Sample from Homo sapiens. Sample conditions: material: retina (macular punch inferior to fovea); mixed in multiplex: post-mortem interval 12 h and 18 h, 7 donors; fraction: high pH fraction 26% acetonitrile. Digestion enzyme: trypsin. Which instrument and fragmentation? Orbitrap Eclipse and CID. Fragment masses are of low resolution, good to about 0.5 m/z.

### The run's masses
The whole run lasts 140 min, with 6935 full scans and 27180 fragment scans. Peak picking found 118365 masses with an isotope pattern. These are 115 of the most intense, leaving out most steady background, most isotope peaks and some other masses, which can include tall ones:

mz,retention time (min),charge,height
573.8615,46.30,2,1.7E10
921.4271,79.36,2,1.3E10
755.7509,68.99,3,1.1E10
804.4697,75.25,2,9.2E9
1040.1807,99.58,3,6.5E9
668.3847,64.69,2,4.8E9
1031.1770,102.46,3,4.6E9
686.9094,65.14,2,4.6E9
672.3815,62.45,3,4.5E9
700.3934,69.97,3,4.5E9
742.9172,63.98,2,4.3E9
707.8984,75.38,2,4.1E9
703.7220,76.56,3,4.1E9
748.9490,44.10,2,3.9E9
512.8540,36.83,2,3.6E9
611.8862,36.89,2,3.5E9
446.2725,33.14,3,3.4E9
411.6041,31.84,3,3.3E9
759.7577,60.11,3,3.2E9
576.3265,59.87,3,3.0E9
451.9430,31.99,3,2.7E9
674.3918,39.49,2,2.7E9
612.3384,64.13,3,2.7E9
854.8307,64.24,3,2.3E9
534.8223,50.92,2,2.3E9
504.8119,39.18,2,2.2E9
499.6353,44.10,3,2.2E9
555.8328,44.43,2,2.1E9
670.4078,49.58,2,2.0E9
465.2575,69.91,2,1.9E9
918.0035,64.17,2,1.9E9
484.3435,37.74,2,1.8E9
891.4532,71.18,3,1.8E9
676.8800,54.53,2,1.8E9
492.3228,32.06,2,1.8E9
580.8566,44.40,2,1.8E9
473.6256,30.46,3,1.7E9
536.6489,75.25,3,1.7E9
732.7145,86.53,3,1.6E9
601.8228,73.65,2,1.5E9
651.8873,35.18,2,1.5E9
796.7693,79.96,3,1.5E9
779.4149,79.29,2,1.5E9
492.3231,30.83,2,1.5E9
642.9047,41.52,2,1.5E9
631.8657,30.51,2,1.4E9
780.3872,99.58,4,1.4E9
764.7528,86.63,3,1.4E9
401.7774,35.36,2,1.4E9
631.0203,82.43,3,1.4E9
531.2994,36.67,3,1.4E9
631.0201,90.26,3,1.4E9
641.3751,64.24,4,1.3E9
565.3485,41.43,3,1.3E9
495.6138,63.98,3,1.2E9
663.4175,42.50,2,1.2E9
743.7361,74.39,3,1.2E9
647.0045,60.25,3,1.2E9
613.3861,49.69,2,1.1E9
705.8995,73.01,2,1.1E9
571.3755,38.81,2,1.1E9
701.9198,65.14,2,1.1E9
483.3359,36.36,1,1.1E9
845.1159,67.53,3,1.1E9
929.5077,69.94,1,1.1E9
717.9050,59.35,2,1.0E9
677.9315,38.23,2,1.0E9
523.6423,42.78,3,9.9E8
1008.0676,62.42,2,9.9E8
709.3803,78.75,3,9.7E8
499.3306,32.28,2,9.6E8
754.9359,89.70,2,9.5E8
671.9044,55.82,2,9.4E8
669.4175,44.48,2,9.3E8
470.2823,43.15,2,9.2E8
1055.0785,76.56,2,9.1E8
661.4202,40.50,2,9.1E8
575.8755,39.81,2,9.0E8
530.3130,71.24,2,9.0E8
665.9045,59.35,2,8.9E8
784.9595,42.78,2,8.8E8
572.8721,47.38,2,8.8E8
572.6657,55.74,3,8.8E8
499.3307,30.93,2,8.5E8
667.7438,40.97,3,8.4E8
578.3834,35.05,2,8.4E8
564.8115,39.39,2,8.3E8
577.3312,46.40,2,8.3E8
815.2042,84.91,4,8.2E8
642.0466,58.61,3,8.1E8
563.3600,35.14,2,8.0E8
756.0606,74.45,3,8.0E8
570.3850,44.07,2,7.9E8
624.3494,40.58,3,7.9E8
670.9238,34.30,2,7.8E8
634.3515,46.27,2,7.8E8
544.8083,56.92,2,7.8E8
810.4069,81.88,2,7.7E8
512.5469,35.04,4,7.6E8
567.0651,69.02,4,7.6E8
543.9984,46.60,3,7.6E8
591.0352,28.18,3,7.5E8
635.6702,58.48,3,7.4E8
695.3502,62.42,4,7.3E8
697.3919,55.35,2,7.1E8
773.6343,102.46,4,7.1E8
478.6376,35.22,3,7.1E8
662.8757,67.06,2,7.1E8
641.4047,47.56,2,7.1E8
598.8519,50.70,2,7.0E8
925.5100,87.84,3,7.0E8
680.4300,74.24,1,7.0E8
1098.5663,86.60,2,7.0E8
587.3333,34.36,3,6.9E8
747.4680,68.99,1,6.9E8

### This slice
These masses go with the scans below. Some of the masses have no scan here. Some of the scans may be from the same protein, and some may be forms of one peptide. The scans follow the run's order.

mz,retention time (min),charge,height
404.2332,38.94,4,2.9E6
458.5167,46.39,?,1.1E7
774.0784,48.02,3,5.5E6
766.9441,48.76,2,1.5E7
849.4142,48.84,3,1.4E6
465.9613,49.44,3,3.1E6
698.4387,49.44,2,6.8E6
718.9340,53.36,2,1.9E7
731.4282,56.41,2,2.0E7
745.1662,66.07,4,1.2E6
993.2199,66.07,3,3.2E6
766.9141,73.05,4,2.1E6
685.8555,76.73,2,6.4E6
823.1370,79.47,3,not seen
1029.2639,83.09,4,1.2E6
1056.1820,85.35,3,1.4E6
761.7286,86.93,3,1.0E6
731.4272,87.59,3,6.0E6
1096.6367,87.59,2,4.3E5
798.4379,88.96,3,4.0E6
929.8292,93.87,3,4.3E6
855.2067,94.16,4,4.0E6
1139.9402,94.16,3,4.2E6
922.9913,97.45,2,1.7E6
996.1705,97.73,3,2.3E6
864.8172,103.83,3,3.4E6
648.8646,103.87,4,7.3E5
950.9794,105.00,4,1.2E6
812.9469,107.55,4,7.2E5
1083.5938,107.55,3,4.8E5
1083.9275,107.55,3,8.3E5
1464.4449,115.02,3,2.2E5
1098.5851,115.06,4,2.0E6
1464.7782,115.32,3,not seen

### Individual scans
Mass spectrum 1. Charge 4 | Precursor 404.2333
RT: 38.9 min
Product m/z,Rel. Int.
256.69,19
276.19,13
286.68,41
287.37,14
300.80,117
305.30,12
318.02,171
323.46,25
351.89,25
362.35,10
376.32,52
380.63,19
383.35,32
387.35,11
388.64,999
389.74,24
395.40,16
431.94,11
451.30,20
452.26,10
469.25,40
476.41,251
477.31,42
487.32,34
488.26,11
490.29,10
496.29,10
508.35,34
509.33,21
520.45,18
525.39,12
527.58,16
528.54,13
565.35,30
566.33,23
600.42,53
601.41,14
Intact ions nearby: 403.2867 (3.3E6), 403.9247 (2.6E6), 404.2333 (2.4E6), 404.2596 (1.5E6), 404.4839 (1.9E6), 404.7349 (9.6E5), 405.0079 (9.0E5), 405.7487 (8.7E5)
Marked peaks: nothing assigned
Suggested sequence: no reliable match

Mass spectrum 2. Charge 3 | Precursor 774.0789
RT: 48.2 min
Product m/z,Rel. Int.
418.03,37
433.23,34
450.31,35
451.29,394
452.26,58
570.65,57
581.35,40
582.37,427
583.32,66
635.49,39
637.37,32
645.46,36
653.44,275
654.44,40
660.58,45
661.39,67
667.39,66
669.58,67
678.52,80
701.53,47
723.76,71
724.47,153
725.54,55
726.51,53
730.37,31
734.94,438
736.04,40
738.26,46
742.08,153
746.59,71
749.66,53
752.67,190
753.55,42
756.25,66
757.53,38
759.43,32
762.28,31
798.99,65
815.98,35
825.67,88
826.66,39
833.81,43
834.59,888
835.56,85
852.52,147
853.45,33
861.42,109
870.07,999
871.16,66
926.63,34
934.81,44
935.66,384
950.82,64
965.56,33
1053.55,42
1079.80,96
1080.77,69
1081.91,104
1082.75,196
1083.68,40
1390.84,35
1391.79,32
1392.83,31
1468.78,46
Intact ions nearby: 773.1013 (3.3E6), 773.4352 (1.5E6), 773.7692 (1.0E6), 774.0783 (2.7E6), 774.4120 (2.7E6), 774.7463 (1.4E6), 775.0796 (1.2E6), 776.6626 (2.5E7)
Marked peaks:
| m/z | ion |
|---|---|
| 433.23 | b1 |
| 451.29 | y1 |
| 452.26 | y1 M+1 |
| 582.37 | y2 |
| 583.32 | y2 M+1 |
| 635.49 | y3-H2O |
| 653.44 | y3 |
| 654.44 | y3 M+1 |
| 667.39 | b3 |
| 678.52 | b10++ |
| 724.47 | y4 |
| 725.54 | y4 M+1 |
| 734.94 | b11++ |
| 798.99 | b12++ |
| 825.67 | b13-H2O++ |
| 834.59 | b13++ |
| 852.52 | y5 |
| 853.45 | y5 M+1 |
| 861.42 | b14-H2O++ or b14-NH3++ |
| 870.07 | b14++ |
| 935.66 | b15++ |
| 965.56 | y6 |
| 1053.55 | b7 |
| 1468.78 | b11 |
Suggested sequence: (+304.21)-QAYTGNNSSQIQAAMK(+304.21) - firm, 99%

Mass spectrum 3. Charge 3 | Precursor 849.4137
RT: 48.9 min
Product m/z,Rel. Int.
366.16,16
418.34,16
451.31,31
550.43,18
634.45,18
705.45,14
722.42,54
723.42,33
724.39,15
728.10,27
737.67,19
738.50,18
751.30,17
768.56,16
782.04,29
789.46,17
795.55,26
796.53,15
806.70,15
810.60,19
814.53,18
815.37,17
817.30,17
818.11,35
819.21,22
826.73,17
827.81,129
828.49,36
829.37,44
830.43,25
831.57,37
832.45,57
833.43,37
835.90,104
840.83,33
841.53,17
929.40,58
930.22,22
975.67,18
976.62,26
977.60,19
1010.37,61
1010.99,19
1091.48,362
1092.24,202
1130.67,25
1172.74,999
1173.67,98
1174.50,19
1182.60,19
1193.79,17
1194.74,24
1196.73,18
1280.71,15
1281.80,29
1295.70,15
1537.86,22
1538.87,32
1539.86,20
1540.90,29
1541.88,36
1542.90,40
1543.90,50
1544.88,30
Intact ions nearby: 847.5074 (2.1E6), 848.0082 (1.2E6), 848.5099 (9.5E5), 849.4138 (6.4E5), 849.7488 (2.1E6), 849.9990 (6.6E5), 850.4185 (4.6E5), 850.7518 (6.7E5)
Marked peaks: nothing assigned
Suggested sequence: unidentified

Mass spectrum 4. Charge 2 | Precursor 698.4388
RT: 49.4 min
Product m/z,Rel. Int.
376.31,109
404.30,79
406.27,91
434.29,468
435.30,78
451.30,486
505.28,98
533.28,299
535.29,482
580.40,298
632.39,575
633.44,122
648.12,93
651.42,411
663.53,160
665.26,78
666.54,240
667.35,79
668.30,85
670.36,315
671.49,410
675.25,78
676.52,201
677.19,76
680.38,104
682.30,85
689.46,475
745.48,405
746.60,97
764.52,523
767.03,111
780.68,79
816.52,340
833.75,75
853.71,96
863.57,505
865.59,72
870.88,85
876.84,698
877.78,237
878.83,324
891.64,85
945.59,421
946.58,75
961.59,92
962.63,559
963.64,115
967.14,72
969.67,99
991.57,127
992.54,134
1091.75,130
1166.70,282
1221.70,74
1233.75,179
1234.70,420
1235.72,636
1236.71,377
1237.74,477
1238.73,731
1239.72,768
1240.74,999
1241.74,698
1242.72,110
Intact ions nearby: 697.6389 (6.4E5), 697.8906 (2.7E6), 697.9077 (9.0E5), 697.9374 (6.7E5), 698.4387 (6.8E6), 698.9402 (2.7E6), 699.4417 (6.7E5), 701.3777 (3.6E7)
Marked peaks:
| m/z | ion |
|---|---|
| 406.27 | a1 |
| 434.29 | b1 |
| 435.30 | b1 M+1 |
| 451.30 | y1 |
| 505.28 | a2 |
| 533.28 | b2 |
| 580.40 | y2 |
| 632.39 | b3 |
| 651.42 | y3 |
| 689.46 | precursor-H2O++ |
| 745.48 | b4 |
| 746.60 | b4 M+1 |
| 764.52 | y4 |
| 816.52 | b5 |
| 863.57 | y5 |
| 945.59 | b6 |
| 946.58 | b6 M+1 |
| 962.63 | y6 |
| 963.64 | y6 M+1 |
Suggested sequence: (+304.21)-EVVLAEK(+304.21) - good, 90%

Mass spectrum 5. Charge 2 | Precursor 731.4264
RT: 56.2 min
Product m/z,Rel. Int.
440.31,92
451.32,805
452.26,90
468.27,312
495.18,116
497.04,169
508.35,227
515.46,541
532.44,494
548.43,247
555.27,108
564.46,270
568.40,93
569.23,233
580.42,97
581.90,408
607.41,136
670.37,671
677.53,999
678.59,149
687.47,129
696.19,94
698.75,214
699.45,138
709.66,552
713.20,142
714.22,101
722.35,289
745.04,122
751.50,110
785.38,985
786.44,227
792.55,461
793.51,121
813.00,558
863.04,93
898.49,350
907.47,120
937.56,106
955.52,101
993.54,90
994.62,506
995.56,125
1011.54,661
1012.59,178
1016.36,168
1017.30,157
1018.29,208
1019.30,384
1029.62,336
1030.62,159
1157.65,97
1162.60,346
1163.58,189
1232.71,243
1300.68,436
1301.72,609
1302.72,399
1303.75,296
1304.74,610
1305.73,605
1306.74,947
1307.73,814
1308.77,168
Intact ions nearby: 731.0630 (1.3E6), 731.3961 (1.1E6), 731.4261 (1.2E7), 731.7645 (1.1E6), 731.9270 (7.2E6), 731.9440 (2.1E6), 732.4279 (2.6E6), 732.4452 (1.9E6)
Marked peaks:
| m/z | ion |
|---|---|
| 440.31 | a1 |
| 451.32 | y1 |
| 452.26 | y1 M+1 |
| 468.27 | b1 |
| 555.27 | b2 |
| 564.46 | y2 |
| 670.37 | b3 |
| 677.53 | y3 |
| 678.59 | y3 M+1 |
| 722.35 | precursor-H2O++ |
| 785.38 | b4 |
| 786.44 | b4 M+1 |
| 792.55 | y4 |
| 793.51 | y4 M+1 |
| 898.49 | b5 |
| 907.47 | y5 |
| 993.54 | b6-H2O |
| 994.62 | y6 |
| 995.56 | y6 M+1 |
| 1011.54 | b6 |
| 1012.59 | b6 M+1 |
Suggested sequence: (+304.21)-YSDDLLK(+304.21) - firm, 99%

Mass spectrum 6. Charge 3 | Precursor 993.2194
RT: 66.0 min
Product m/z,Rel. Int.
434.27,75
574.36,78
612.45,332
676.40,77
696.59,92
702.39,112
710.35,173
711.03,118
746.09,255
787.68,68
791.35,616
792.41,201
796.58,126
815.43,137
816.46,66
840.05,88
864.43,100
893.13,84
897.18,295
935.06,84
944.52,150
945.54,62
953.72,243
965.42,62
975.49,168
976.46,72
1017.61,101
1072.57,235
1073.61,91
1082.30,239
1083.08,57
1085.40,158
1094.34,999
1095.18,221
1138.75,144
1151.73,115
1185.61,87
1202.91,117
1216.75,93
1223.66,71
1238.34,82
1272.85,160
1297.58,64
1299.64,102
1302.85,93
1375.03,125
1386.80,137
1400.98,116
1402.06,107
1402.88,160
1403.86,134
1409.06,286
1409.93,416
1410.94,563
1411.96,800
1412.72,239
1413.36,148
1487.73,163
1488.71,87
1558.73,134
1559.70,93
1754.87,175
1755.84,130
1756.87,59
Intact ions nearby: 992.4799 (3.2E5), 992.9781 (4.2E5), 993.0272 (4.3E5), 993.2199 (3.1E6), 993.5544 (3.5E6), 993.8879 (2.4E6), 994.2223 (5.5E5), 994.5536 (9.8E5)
Marked peaks:
| m/z | ion |
|---|---|
| 434.27 | b1 |
| 574.36 | y5 |
| 612.45 | b5++ |
| 676.40 | b3 |
| 702.39 | y6 |
| 710.35 | b7++ |
| 746.09 | b8++ |
| 791.35 | b4 |
| 792.41 | b4 M+1 |
| 796.58 | b9++ |
| 815.43 | y7 |
| 816.46 | y7 M+1 |
| 840.05 | b10++ |
| 897.18 | b11++ |
| 944.52 | y8 |
| 945.54 | y8 M+1 |
| 953.72 | b12++ |
| 1017.61 | b13++ |
| 1072.57 | y9 |
| 1073.61 | y9 M+1 |
| 1082.30 | b14++ |
| 1094.34 | y17++ |
| 1138.75 | b15++ |
| 1151.73 | y18++ |
| 1185.61 | y10 |
| 1202.91 | b16++ |
| 1223.66 | b5 |
| 1238.34 | b17++ |
| 1272.85 | y20++ |
| 1299.64 | y11 |
| 1386.80 | y12 |
| 1487.73 | y13 |
| 1488.71 | y13 M+1 |
| 1558.73 | y14 |
| 1559.70 | y14 M+1 |
| 1754.87 | y16 |
| 1755.84 | y16 M+1 |
Suggested sequence: (+304.21)-EIEDK(+304.21)PVATSNIQELQAQISR - firm, 99%

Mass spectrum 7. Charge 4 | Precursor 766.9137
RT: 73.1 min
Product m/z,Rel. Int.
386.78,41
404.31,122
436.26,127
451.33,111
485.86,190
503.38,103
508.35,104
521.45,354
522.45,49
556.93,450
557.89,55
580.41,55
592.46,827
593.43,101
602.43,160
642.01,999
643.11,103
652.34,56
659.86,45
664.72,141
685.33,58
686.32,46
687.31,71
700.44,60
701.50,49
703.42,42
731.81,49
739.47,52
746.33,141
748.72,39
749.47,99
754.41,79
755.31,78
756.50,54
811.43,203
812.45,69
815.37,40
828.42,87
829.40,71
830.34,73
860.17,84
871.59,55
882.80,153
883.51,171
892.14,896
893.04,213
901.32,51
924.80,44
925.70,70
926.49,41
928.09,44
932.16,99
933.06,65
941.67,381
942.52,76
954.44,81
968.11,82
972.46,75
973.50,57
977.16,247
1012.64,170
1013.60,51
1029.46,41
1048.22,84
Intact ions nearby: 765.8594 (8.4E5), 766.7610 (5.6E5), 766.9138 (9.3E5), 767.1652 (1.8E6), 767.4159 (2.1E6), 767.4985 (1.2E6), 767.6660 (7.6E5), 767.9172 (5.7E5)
Marked peaks:
| m/z | ion |
|---|---|
| 556.93 | b9++ |
| 592.46 | b10++ |
| 602.43 | a3 |
| 642.01 | b11++ |
| 811.43 | y9 |
| 812.45 | y9 M+1 |
| 871.59 | b6 |
| 892.14 | y22++ |
| 941.67 | y23++ |
| 968.11 | y24-H2O++ |
| 977.16 | y24++ |
| 1012.64 | y25++ |
| 1048.22 | y26++ |
Suggested sequence: (+304.21)-PVEAAVVAAAVPSSGSGVGGGGTAGPGTGGLPR - good, 90%

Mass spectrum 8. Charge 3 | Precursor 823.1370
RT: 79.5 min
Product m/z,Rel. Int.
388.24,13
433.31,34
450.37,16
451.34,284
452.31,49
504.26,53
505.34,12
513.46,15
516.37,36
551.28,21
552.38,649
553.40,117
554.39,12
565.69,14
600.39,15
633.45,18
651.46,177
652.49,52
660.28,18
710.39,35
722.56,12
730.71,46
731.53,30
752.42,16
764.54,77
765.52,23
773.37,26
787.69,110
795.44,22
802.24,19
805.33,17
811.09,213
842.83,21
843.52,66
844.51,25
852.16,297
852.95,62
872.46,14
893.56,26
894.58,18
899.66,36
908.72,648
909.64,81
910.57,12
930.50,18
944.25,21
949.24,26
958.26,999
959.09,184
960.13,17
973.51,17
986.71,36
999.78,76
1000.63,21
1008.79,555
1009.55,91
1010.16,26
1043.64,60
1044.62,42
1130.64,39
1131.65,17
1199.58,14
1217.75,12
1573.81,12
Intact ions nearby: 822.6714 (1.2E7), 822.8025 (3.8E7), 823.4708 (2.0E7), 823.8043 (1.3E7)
Marked peaks:
| m/z | ion |
|---|---|
| 433.31 | y1-H2O |
| 451.34 | y1 |
| 452.31 | y1 M+1 |
| 552.38 | y7++ |
| 764.54 | y4 |
| 765.52 | y4 M+1 |
| 787.69 | y11++ |
| 795.44 | b11++ |
| 843.52 | b12-H2O++ |
| 852.16 | b12++ |
| 893.56 | b5 |
| 894.58 | b5 M+1 |
| 1008.79 | b15++ |
Suggested sequence: (+304.21)-YVRGLLQTEPQNNQAK(+304.21) - good, 95%

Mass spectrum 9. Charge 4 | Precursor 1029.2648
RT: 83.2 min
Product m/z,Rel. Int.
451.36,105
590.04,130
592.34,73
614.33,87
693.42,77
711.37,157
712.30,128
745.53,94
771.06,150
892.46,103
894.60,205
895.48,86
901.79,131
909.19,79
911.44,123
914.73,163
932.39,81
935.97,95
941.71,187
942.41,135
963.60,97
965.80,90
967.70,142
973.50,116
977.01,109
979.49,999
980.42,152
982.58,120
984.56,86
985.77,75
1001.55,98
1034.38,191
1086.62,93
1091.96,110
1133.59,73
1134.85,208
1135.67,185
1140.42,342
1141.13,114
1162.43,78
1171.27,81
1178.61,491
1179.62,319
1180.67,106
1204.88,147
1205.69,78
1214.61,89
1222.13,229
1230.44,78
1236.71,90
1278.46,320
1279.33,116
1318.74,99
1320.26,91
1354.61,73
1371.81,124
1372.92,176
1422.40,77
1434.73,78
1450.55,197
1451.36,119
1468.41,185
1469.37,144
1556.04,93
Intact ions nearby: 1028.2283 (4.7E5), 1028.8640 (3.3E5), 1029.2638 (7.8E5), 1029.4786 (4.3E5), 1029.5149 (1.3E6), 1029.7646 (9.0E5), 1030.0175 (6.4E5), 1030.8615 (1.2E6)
Marked peaks:
| m/z | ion |
|---|---|
| 451.36 | y3 or a2 |
| 590.04 | y10++ |
| 592.34 | b3 |
| 614.33 | y4 |
| 693.42 | b4 |
| 711.37 | y5 |
| 911.44 | y7 |
| 914.73 | y23+++ |
| 941.71 | b23+++ |
| 965.80 | y17++ |
| 979.49 | b24+++ |
| 982.58 | y8 |
| 1034.38 | y18++ |
| 1091.96 | y19++ or b28+++ |
| 1140.42 | y20++ |
| 1141.13 | y30+++ |
| 1178.61 | y10 |
| 1179.62 | y10 M+1 |
| 1204.88 | y21++ |
| 1214.61 | b9 |
| 1278.46 | y22++ |
| 1354.61 | b11-H2O |
| 1450.55 | y25++ |
| 1468.41 | b24++ |
Suggested sequence: (+304.21)-SSLTYGTAEGTWFEPN(+0.98)HRPQDAALPVAAEPYLYR with an M+1 precursor - fair, 70%; or (+304.21)-SSLTYGTAEGTWFEPNHRPQ(+0.98)DAALPVAAEPYLYR with an M+1 precursor - speculative, 20%

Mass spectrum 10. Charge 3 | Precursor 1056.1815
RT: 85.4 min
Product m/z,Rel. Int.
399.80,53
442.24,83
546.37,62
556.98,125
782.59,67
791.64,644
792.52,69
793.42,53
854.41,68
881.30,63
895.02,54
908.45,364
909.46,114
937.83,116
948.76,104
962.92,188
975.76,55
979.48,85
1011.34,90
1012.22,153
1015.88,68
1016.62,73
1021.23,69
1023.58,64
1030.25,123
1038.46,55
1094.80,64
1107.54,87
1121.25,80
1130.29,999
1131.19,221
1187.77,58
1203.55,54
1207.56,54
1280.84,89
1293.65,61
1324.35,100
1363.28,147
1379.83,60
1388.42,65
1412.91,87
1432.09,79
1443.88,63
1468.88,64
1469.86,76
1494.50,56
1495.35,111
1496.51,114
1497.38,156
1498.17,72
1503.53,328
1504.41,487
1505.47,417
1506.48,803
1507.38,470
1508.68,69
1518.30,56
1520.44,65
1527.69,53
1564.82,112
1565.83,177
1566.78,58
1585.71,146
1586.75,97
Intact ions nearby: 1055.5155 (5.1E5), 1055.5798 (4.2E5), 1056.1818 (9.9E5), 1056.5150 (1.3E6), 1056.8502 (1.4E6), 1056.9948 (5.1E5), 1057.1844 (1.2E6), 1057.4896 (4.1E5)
Marked peaks:
| m/z | ion |
|---|---|
| 399.80 | y7++ |
| 442.24 | y4 |
| 556.98 | y10++ |
| 782.59 | y14-H2O++ |
| 791.64 | y14++ |
| 908.45 | b5 |
| 909.46 | b5 M+1 |
| 937.83 | y16++ |
| 979.48 | b6 |
| 1107.54 | b8 |
| 1130.29 | y20++ |
| 1187.77 | y21++ |
| 1280.84 | y22++ |
| 1293.65 | b9 |
| 1324.35 | y23++ |
| 1363.28 | b21++ |
| 1388.42 | y24++ |
| 1496.51 | b24++ |
| 1564.82 | y14-NH3 |
| 1585.71 | b11 |
| 1586.75 | b11 M+1 |
Suggested sequence: (+304.21)-SQSWDAAGWYEGPWENAESLRPLGR - firm, 99%

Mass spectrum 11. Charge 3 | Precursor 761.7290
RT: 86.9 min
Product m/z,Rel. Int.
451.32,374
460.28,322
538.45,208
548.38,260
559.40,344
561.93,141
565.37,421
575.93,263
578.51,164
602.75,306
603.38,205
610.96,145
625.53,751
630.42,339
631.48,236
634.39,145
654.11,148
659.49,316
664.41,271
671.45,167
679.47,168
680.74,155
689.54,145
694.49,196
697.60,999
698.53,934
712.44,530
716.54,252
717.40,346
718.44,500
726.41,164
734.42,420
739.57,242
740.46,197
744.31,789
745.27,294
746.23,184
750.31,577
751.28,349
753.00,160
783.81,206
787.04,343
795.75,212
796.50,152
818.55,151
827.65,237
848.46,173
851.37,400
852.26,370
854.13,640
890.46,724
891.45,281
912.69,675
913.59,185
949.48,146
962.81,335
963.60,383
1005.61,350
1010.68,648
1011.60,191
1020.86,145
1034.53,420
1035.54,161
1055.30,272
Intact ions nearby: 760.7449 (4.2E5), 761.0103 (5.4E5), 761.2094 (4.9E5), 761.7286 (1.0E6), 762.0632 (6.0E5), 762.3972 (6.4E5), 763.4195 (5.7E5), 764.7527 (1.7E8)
Marked peaks:
| m/z | ion |
|---|---|
| 460.28 | y4 |
| 559.40 | y5 |
| 630.42 | y6 |
| 654.11 | b9++ |
| 664.41 | b3 |
| 697.60 | y13++ |
| 717.40 | y7 |
| 718.44 | b10++ |
| 783.81 | b11++ |
| 818.55 | b12-H2O++ |
| 827.65 | b12++ |
| 848.46 | y8 |
| 890.46 | b5 |
| 891.45 | b5 M+1 |
| 912.69 | b14++ |
| 1010.68 | b16-H2O++ |
| 1034.53 | y10 |
| 1035.54 | y10 M+1 |
| 1055.30 | b17++ |
Suggested sequence: (+304.21)-MLDPEPYVGEMSAVTLAR - good, 90%

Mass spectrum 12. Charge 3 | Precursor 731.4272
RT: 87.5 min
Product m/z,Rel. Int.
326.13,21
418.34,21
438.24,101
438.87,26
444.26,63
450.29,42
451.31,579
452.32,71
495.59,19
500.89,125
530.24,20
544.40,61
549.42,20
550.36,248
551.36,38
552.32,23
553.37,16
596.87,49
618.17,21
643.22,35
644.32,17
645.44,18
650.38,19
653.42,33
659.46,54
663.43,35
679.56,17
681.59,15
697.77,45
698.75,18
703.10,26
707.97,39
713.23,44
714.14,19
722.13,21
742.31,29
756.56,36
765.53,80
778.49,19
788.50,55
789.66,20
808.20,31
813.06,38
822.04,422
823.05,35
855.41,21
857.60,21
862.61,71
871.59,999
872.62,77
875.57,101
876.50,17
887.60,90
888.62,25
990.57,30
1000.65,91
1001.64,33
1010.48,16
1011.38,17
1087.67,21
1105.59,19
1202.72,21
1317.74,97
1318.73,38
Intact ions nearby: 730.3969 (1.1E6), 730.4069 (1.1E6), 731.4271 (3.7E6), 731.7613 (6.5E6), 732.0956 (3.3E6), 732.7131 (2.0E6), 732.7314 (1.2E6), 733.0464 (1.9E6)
Marked peaks:
| m/z | ion |
|---|---|
| 418.34 | b1 |
| 438.24 | y5++ |
| 451.31 | y1 |
| 452.32 | y1 M+1 |
| 500.89 | b7++ |
| 550.36 | y2 |
| 551.36 | y2 M+1 |
| 596.87 | y8++ |
| 653.42 | y9++ |
| 659.46 | b4 |
| 663.43 | y3 |
| 703.10 | y10++ |
| 707.97 | b11++ |
| 756.56 | b12-H2O++ |
| 765.53 | b12++ |
| 778.49 | y4 |
| 788.50 | b5 |
| 789.66 | b5 M+1 |
| 813.06 | b13-H2O++ |
| 822.04 | b13++ |
| 857.60 | y5-H2O |
| 862.61 | b14-H2O++ |
| 871.59 | b14++ |
| 875.57 | y5 |
| 876.50 | y5 M+1 |
| 887.60 | b6 |
| 888.62 | b6 M+1 |
| 990.57 | y6 |
| 1000.65 | b7 |
| 1001.64 | b7 M+1 |
| 1087.67 | b8 |
| 1105.59 | y7 |
| 1202.72 | b9 |
| 1317.74 | b10 |
| 1318.73 | b10 M+1 |
Suggested sequence: (+304.21)-LAGLEVLSDDPDLVK(+304.21) - firm, 99%

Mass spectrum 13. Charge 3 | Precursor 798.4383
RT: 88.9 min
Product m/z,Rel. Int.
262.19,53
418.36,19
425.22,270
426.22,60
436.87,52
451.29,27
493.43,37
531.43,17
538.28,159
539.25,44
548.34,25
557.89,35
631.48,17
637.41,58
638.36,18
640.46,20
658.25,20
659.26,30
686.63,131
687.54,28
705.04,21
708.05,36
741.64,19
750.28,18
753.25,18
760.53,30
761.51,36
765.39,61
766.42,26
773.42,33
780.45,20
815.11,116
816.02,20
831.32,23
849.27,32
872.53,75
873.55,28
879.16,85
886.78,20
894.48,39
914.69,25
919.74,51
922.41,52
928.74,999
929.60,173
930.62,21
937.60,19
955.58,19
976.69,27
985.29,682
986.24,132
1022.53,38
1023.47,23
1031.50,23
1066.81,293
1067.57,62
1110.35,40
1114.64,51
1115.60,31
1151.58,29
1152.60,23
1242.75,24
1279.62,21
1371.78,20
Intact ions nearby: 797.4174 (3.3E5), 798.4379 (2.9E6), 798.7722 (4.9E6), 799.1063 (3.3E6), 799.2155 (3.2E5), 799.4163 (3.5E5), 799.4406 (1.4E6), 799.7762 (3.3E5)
Marked peaks:
| m/z | ion |
|---|---|
| 262.19 | y2 |
| 418.36 | b1 |
| 425.22 | y3 |
| 426.22 | y3 M+1 |
| 531.43 | b2 |
| 538.28 | y4 |
| 539.25 | y4 M+1 |
| 631.48 | a3 |
| 637.41 | y5 |
| 638.36 | y5 M+1 |
| 640.46 | y10++ |
| 686.63 | b9++ |
| 705.04 | y11++ |
| 761.51 | y12++ |
| 765.39 | y6 |
| 766.42 | y6 M+1 |
| 773.42 | b4 |
| 815.11 | b11++ |
| 872.53 | b5 |
| 873.55 | b5 M+1 |
| 879.16 | b12++ |
| 894.48 | y7 |
| 928.74 | b13++ |
| 985.29 | b14++ |
| 1022.53 | y8 |
| 1023.47 | y8 M+1 |
| 1066.81 | b15++ |
| 1114.64 | b7 |
| 1115.60 | b7 M+1 |
| 1151.58 | y9 |
| 1152.60 | y9 M+1 |
| 1242.75 | b8 |
| 1279.62 | y10 |
| 1371.78 | b9 |
Suggested sequence: (+304.21)-LLQNVLEQEQEQVLYSR - firm, 99%

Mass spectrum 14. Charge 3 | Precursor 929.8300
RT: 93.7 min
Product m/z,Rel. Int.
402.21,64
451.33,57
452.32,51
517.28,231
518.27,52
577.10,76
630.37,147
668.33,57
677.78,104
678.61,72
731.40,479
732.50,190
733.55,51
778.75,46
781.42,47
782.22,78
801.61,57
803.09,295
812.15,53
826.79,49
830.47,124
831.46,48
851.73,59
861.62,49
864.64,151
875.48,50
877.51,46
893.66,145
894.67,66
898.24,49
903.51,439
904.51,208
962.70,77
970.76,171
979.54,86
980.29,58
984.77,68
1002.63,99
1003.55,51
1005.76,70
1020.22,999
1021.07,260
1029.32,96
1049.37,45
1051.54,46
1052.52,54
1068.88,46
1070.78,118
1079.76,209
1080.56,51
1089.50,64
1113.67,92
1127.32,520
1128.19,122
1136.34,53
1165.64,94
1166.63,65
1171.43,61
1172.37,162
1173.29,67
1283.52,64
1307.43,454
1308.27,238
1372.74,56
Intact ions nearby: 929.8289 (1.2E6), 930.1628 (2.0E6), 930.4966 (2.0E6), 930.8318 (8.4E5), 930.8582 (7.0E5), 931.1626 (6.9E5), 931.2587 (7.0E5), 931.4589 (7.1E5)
Marked peaks:
| m/z | ion |
|---|---|
| 402.21 | y3 |
| 517.28 | y4 |
| 518.27 | y4 M+1 |
| 630.37 | y5 |
| 731.40 | y6 |
| 732.50 | y6 M+1 |
| 803.09 | b13-H2O++ |
| 812.15 | b13++ |
| 830.47 | y7 |
| 831.46 | y7 M+1 |
| 875.48 | a6 |
| 893.66 | b14++ |
| 903.51 | b6 |
| 904.51 | b6 M+1 |
| 970.76 | b16-H2O++ |
| 979.54 | b16++ |
| 1002.63 | y9 |
| 1003.55 | y9 M+1 |
| 1020.22 | b17-H2O++ |
| 1029.32 | b17++ |
| 1070.78 | b18-H2O++ |
| 1079.76 | b18++ |
| 1113.67 | b8 |
| 1127.32 | b19-H2O++ |
| 1136.34 | b19++ |
| 1165.64 | y10 |
| 1166.63 | y10 M+1 |
| 1307.43 | b22++ |
| 1372.74 | b11 |
Suggested sequence: (+304.21)-ALDEGIPITSASYYATVTLDQVR - firm, 99%

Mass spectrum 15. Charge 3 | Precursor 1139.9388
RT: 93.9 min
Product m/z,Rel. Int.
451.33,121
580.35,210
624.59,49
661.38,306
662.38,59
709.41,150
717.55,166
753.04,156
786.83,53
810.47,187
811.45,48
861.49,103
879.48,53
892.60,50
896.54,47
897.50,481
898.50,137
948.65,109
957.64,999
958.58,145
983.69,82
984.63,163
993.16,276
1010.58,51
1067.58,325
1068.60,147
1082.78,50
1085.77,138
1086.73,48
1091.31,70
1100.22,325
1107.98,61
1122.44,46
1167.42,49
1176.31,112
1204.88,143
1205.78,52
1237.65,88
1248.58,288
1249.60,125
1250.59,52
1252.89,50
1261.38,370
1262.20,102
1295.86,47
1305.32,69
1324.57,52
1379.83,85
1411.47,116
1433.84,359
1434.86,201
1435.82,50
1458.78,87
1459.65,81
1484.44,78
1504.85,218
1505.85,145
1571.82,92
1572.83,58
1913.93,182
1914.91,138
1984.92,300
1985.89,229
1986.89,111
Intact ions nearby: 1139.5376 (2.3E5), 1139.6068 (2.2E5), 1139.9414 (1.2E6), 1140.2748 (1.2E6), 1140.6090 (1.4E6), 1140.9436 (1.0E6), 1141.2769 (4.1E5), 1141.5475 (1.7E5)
Marked peaks:
| m/z | ion |
|---|---|
| 451.33 | y1 |
| 580.35 | y2 |
| 661.38 | b3 |
| 662.38 | b3 M+1 |
| 709.41 | y3 |
| 717.55 | y11++ |
| 753.04 | y12++ |
| 810.47 | y4 |
| 811.45 | y4 M+1 |
| 879.48 | y5-H2O |
| 897.50 | y5 |
| 898.50 | y5 M+1 |
| 948.65 | b14-H2O++ |
| 957.64 | b14++ |
| 993.16 | b15++ |
| 1010.58 | y6 |
| 1067.58 | y7 |
| 1068.60 | y7 M+1 |
| 1085.77 | y18++ |
| 1091.31 | b17++ |
| 1176.31 | b19++ |
| 1204.88 | b20++ |
| 1237.65 | y9 |
| 1248.58 | b8 |
| 1249.60 | b8 M+1 |
| 1261.38 | b21++ |
| 1295.86 | b22-H2O++ |
| 1433.84 | y11 |
| 1434.86 | y11 M+1 |
| 1458.78 | b10 |
| 1459.65 | b10 M+1 |
| 1484.44 | b25++ |
| 1504.85 | y12 |
| 1505.85 | y12 M+1 |
| 1571.82 | b11 |
| 1572.83 | b11 M+1 |
| 1913.93 | b14 |
| 1914.91 | b14 M+1 |
| 1984.92 | b15 |
| 1985.89 | b15 M+1 |
Suggested sequence: (+304.21)-NLEPC(+57.02)DNTPIIDNIAPVVAGISTEEK(+304.21) - firm, 99%

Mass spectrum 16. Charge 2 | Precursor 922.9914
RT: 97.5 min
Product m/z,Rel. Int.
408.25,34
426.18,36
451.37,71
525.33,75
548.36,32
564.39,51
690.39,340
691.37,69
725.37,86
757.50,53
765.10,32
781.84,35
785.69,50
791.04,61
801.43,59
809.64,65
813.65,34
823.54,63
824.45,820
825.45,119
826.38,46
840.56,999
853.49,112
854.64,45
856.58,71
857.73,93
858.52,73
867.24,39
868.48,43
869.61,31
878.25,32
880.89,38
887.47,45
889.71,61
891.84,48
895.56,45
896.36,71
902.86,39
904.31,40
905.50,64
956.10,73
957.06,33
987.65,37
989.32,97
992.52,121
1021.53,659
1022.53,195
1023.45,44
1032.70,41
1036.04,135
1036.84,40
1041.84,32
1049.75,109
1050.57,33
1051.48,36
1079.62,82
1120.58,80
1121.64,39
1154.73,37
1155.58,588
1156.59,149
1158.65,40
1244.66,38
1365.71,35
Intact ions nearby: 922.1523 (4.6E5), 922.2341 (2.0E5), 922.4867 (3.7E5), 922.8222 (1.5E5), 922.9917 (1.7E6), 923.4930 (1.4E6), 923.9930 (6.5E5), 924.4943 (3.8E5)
Marked peaks:
| m/z | ion |
|---|---|
| 525.33 | b2 |
| 690.39 | y6 |
| 691.37 | y6 M+1 |
| 725.37 | b4 |
| 824.45 | b5 |
| 825.45 | b5 M+1 |
| 853.49 | y7 |
| 854.64 | y7 M+1 |
| 992.52 | b7 |
| 1021.53 | y9 |
| 1022.53 | y9 M+1 |
| 1120.58 | y10 |
| 1121.64 | y10 M+1 |
| 1155.58 | b8 |
| 1156.59 | b8 M+1 |
| 1365.71 | b10 |
Suggested sequence: (+304.21)-YGAEVPAYPLSQVF - good, 90%

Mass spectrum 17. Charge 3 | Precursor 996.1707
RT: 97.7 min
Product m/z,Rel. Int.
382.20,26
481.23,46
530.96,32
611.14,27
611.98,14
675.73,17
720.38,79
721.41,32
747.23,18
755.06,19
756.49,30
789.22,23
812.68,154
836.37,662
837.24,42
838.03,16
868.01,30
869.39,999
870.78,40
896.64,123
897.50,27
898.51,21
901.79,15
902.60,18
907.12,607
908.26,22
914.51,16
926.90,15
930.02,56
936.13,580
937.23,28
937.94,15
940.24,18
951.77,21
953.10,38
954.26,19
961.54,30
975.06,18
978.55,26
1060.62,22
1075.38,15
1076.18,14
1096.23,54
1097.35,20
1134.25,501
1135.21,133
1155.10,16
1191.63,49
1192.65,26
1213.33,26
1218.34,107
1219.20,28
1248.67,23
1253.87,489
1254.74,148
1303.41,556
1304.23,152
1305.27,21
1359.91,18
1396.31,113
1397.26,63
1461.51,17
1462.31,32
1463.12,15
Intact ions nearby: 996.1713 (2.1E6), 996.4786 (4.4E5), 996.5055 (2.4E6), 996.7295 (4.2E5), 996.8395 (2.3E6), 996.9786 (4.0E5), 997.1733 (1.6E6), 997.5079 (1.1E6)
Marked peaks:
| m/z | ion |
|---|---|
| 382.20 | y3 |
| 481.23 | y4 |
| 836.37 | b12-H2O++ |
| 951.77 | b14++ |
| 1134.25 | b17++ |
| 1218.34 | b19++ |
| 1253.87 | b20++ |
| 1303.41 | b21++ |
Suggested sequence: (+304.21)-DSAC(+57.02)C(+57.02)PLLEQPNIVHDLPAAVLSY - good, 90%

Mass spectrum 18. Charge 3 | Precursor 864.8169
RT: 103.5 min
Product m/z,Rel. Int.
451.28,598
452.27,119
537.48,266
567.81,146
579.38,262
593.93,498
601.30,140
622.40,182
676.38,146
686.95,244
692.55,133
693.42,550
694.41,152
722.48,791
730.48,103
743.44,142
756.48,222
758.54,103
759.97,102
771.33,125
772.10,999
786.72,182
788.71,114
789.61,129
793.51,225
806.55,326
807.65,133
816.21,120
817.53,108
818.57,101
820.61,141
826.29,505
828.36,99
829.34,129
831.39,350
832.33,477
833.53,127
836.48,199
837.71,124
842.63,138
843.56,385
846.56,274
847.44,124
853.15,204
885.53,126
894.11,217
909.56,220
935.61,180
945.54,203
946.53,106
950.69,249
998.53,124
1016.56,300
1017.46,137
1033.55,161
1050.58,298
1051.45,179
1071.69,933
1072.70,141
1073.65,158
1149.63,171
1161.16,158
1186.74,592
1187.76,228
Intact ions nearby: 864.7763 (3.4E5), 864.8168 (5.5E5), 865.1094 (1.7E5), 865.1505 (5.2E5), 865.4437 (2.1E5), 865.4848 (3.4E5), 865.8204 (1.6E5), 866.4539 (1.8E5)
Marked peaks:
| m/z | ion |
|---|---|
| 451.28 | y1 |
| 452.27 | y1 M+1 |
| 579.38 | y2 |
| 593.93 | b9++ |
| 622.40 | b10++ |
| 676.38 | y3-NH3 |
| 686.95 | b11++ |
| 693.42 | y3 |
| 694.41 | y3 M+1 |
| 722.48 | b12++ |
| 772.10 | b13++ |
| 806.55 | y4 |
| 807.65 | y4 M+1 |
| 820.61 | b14-H2O++ |
| 846.56 | b5 |
| 847.44 | b5 M+1 |
| 894.11 | b15++ |
| 935.61 | y5 |
| 945.54 | b6 |
| 946.53 | b6 M+1 |
| 950.69 | b16++ |
| 998.53 | b17-H2O++ or b7-H2O |
| 1016.56 | b7 |
| 1017.46 | b7 M+1 |
| 1033.55 | y6-NH3 |
| 1050.58 | y6 |
| 1051.45 | y6 M+1 |
| 1071.69 | b18++ |
| 1073.65 | b8 |
| 1149.63 | y7 |
| 1186.74 | b9 |
| 1187.76 | b9 M+1 |
Suggested sequence: (+304.21)-AILDEVAGLGEAVDELNQK(+304.21) - firm, 99%

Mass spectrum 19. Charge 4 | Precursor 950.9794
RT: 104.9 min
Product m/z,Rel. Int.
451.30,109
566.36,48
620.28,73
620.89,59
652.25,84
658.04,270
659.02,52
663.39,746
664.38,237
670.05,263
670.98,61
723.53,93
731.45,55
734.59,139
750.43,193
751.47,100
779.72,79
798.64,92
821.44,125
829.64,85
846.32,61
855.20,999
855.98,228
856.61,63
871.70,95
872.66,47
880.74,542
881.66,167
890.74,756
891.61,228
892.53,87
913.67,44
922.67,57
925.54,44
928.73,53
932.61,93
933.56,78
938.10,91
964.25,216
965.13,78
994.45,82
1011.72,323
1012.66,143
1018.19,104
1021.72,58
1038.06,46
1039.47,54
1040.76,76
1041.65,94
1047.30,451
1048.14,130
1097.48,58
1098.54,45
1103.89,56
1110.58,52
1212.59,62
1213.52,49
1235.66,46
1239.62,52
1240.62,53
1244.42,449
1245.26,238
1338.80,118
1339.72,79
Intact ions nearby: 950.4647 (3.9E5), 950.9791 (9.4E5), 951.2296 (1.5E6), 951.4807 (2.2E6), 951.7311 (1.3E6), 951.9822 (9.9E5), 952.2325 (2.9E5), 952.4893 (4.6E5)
Marked peaks:
| m/z | ion |
|---|---|
| 451.30 | y1 |
| 566.36 | y2 |
| 658.04 | y10++ |
| 663.39 | y3 |
| 664.38 | y3 M+1 |
| 670.05 | b9++ |
| 731.45 | y11++ |
| 734.59 | b10++ |
| 750.43 | y4 |
| 751.47 | y4 M+1 |
| 798.64 | b11++ |
| 821.44 | y5 |
| 855.20 | b12++ |
| 880.74 | y14++ |
| 890.74 | b13++ |
| 938.10 | y15++ |
| 964.25 | b14++ |
| 1011.72 | y16++ |
| 1038.06 | y17-H2O++ |
| 1039.47 | b6 |
| 1047.30 | y17++ |
| 1110.58 | b7 |
| 1239.62 | b8 |
| 1244.42 | b19++ |
| 1338.80 | b9 |
| 1339.72 | b9 M+1 |
Suggested sequence: (+304.21)-NPVNYFAEVEQIAFDPSNM(+15.99)PPGIEASPDK(+304.21) - firm, 99%

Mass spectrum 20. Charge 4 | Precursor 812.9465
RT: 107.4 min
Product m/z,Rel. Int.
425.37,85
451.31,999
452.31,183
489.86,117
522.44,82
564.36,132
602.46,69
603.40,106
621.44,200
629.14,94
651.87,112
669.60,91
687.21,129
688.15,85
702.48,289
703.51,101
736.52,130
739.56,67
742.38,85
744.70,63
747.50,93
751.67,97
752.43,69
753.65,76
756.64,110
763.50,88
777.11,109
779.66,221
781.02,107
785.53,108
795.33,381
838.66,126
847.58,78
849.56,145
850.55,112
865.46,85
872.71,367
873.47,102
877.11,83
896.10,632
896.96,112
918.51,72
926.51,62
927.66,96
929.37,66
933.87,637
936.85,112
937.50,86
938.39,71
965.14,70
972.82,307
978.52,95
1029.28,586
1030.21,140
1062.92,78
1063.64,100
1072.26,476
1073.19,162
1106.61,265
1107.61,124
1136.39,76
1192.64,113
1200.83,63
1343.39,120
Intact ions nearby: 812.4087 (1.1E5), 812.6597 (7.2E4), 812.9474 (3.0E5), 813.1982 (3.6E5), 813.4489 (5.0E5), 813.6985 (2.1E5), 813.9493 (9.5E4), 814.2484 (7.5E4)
Marked peaks:
| m/z | ion |
|---|---|
| 451.31 | y1 |
| 452.31 | y1 M+1 |
| 564.36 | y2 |
| 602.46 | b8++ |
| 603.40 | b3 |
| 621.44 | y3 |
| 702.48 | b4 |
| 703.51 | b4 M+1 |
| 736.52 | y4 |
| 753.65 | y11++ |
| 847.58 | y5-H2O |
| 849.56 | b5 |
| 865.46 | y5 |
| 872.71 | b13++ |
| 918.51 | y6-H2O |
| 937.50 | b14++ |
| 965.14 | y15-H2O++ |
| 972.82 | b15++ |
| 978.52 | b6 |
| 1029.28 | b16++ |
| 1072.26 | y17++ |
| 1106.61 | b7 |
| 1107.61 | b7 M+1 |
| 1136.39 | y18++ |
| 1192.64 | y8 |
| 1200.83 | y19++ |
| 1343.39 | b22++ |
Suggested sequence: (+304.21)-LANVFEQPVAEQIEAIQQAEDGLK(+304.21) - firm, 99%

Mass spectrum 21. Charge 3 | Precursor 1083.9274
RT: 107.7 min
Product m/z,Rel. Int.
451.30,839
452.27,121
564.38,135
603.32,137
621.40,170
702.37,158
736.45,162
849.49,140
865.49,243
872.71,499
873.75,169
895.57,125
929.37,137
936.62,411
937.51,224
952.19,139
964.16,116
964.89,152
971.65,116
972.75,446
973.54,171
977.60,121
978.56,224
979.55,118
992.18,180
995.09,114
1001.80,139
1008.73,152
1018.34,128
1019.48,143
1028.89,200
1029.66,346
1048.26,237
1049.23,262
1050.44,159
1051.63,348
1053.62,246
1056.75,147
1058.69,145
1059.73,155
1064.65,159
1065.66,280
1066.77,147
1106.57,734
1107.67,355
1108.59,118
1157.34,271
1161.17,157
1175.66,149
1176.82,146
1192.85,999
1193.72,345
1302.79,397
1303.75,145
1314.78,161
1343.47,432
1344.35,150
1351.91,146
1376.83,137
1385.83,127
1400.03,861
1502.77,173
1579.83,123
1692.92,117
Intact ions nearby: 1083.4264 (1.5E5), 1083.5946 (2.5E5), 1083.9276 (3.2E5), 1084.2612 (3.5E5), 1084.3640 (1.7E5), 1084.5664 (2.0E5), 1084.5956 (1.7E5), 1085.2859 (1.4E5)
Marked peaks:
| m/z | ion |
|---|---|
| 451.30 | y1 |
| 452.27 | y1 M+1 |
| 564.38 | y2 |
| 603.32 | b3 or y3-H2O |
| 621.40 | y3 |
| 702.37 | b4 |
| 736.45 | y4 |
| 849.49 | b5 |
| 865.49 | y5 |
| 872.71 | b13++ |
| 936.62 | y6 |
| 937.51 | y6 M+1 |
| 972.75 | b15++ |
| 978.56 | b6 |
| 979.55 | b6 M+1 |
| 1064.65 | y7 |
| 1106.57 | b7 |
| 1107.67 | b7 M+1 |
| 1157.34 | b18++ |
| 1175.66 | y8-NH3 or a8 |
| 1192.85 | b19++ |
| 1302.79 | b9 |
| 1303.75 | b9 M+1 |
| 1314.78 | b21++ or y21-H2O++ |
| 1343.47 | b22++ |
| 1376.83 | y10 |
| 1400.03 | b23++ |
| 1502.77 | b11 |
Suggested sequence: (+304.21)-LANVFEQPVAEQIEAIQQAEDGLK(+304.21) with an M+1 precursor - firm, 99%

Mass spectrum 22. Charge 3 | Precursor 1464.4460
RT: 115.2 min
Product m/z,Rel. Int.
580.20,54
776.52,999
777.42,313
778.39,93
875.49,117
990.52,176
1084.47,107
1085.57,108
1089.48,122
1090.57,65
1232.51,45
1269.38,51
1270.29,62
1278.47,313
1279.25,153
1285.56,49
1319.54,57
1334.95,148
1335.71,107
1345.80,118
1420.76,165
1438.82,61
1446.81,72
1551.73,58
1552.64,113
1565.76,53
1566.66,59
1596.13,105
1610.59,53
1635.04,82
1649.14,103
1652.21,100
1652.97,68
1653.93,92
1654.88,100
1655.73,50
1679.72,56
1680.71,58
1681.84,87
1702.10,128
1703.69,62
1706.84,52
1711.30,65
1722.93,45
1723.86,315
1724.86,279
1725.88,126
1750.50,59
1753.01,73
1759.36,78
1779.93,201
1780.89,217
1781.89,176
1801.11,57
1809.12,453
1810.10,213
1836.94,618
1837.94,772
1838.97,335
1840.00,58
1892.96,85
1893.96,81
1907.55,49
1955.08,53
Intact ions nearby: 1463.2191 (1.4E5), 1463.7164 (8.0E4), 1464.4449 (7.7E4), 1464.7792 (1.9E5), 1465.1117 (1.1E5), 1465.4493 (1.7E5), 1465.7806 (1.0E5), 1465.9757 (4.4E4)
Marked peaks:
| m/z | ion |
|---|---|
| 580.20 | y2 |
| 776.52 | y4 |
| 777.42 | y4 M+1 |
| 875.49 | y5 |
| 990.52 | y6 |
| 1084.47 | b6 |
| 1089.48 | y7 |
| 1090.57 | y7 M+1 |
| 1269.38 | y20-H2O++ |
| 1278.47 | y20++ |
| 1334.95 | y21++ |
| 1420.76 | y23++ |
| 1438.82 | b9 |
| 1551.73 | b10 |
| 1652.21 | b26++ |
| 1706.84 | b12-NH3 |
| 1723.86 | b12 |
| 1724.86 | b12 M+1 |
| 1759.36 | b28++ |
| 1836.94 | b13 |
| 1837.94 | b13 M+1 |
Suggested sequence: (+304.21)-NQFQDFPEQLTALPALETINLEENEIVDVPVEK(+304.21) - good, 90%

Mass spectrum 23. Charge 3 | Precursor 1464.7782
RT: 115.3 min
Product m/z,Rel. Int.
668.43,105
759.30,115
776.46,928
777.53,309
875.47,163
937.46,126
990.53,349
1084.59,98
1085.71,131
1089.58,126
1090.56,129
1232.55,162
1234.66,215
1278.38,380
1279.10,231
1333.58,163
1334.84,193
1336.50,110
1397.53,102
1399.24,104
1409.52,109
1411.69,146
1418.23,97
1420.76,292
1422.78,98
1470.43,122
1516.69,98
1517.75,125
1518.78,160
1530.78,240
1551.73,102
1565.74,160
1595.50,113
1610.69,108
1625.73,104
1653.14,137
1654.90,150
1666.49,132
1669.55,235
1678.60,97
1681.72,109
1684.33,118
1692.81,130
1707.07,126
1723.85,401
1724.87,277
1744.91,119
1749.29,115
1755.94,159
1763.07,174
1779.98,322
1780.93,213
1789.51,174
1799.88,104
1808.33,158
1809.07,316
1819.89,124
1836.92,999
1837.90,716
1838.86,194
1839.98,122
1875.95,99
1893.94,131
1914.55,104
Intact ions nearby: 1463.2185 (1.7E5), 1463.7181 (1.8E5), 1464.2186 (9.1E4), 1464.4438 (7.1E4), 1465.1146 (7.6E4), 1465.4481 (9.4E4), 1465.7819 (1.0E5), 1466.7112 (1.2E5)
Marked peaks:
| m/z | ion |
|---|---|
| 776.46 | y4 |
| 777.53 | y4 M+1 |
| 875.47 | y5 |
| 937.46 | b5 |
| 990.53 | y6 |
| 1084.59 | b6 |
| 1089.58 | y7 |
| 1278.38 | y20++ |
| 1279.10 | b20-H2O++ |
| 1334.84 | y21++ |
| 1409.52 | b22++ |
| 1420.76 | y23++ or b9-H2O |
| 1530.78 | b24++ |
| 1551.73 | b10 |
| 1595.50 | b25++ |
| 1723.85 | b12 |
| 1724.87 | b12 M+1 |
| 1808.33 | b29++ |
| 1819.89 | b13-NH3 |
| 1836.92 | b13 |
| 1837.90 | b13 M+1 |
Suggested sequence: (+304.21)-NQFQDFPEQLTALPALETINLEENEIVDVPVEK(+304.21) with an M+1 precursor - good, 90%

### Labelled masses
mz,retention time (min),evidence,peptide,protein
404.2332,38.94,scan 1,unknown,-
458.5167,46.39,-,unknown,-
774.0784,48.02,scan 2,(+304.21)-QAYTGNNSSQIQAAMK(+304.21),TOMM70
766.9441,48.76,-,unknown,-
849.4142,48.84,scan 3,unknown,-
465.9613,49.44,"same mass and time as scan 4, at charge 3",(+304.21)-EVVLAEK(+304.21),-
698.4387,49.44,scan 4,(+304.21)-EVVLAEK(+304.21),-
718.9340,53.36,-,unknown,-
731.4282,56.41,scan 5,(+304.21)-YSDDLLK(+304.21),QNG1
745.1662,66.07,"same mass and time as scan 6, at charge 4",(+304.21)-EIEDK(+304.21)PVATSNIQELQAQISR,SYNE1
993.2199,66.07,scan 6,(+304.21)-EIEDK(+304.21)PVATSNIQELQAQISR,SYNE1
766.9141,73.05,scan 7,(+304.21)-PVEAAVVAAAVPSSGSGVGGGGTAGPGTGGLPR,TOMM70
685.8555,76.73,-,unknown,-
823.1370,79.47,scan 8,(+304.21)-YVRGLLQTEPQNNQAK(+304.21),FIS1
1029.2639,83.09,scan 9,(+304.21)-SSLTYGTAEGTWFEPN(+0.98)HRPQDAALPVAAEPYLYR with an M+1 precursor (uncertain),CTBP2
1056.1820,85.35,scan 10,(+304.21)-SQSWDAAGWYEGPWENAESLRPLGR,CTBP2
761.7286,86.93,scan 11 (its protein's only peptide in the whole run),(+304.21)-MLDPEPYVGEMSAVTLAR,CAND2 (rests on one peptide)
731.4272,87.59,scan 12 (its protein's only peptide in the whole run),(+304.21)-LAGLEVLSDDPDLVK(+304.21),TDRD7 (rests on one peptide)
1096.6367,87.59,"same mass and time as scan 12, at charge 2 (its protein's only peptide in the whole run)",(+304.21)-LAGLEVLSDDPDLVK(+304.21),TDRD7 (rests on one peptide)
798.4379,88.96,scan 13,(+304.21)-LLQNVLEQEQEQVLYSR,SYNE1
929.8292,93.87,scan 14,(+304.21)-ALDEGIPITSASYYATVTLDQVR,QNG1
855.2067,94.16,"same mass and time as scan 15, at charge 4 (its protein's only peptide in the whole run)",(+304.21)-NLEPC(+57.02)DNTPIIDNIAPVVAGISTEEK(+304.21),KIF5C (rests on one peptide)
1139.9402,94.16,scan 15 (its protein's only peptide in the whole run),(+304.21)-NLEPC(+57.02)DNTPIIDNIAPVVAGISTEEK(+304.21),KIF5C (rests on one peptide)
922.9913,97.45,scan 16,(+304.21)-YGAEVPAYPLSQVF,CTBP2
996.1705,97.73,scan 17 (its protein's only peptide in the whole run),(+304.21)-DSAC(+57.02)C(+57.02)PLLEQPNIVHDLPAAVLSY,PSMG1 (rests on one peptide)
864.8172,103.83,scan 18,(+304.21)-AILDEVAGLGEAVDELNQK(+304.21),SYNE1
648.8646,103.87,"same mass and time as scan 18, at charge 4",(+304.21)-AILDEVAGLGEAVDELNQK(+304.21),SYNE1
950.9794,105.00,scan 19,(+304.21)-NPVNYFAEVEQIAFDPSNM(+15.99)PPGIEASPDK(+304.21),CAT
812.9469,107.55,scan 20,(+304.21)-LANVFEQPVAEQIEAIQQAEDGLK(+304.21),SYNE1
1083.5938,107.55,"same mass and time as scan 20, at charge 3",(+304.21)-LANVFEQPVAEQIEAIQQAEDGLK(+304.21),SYNE1
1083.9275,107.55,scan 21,(+304.21)-LANVFEQPVAEQIEAIQQAEDGLK(+304.21) with an M+1 precursor,SYNE1
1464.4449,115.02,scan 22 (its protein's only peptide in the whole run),(+304.21)-NQFQDFPEQLTALPALETINLEENEIVDVPVEK(+304.21),LRRC20 (rests on one peptide)
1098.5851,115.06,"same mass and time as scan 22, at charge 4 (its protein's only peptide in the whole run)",(+304.21)-NQFQDFPEQLTALPALETINLEENEIVDVPVEK(+304.21),LRRC20 (rests on one peptide)
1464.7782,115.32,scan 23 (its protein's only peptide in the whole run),(+304.21)-NQFQDFPEQLTALPALETINLEENEIVDVPVEK(+304.21) with an M+1 precursor,LRRC20 (rests on one peptide)

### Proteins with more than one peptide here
- Scans 2 and 7: 2 peptides of Mitochondrial import receptor subunit TOM70 (TOMM70, O94826). These scans cover residues 6-38 and 448-463 of its 608 residues.
- Scans 5 and 14: 2 peptides of Queuosine 5'-phosphate N-glycosylase/hydrolase (QNG1, Q5T6V5). These scans cover residues 109-131 and 254-260 of its 341 residues.
- Scans 6, 13, 18, 20 and 21: 4 peptides of Nesprin-1 (SYNE1, Q8NF91). These scans cover residues 4718-4736, 5760-5780, 6312-6328 and 6511-6534 of its 8797 residues.
- Scans 9, 10 and 16: 3 peptides of Isoform 2 of C-terminal-binding protein 2 (CTBP2, P56545-2). These scans cover residues 13-37, 39-72 and 198-211 of its 985 residues.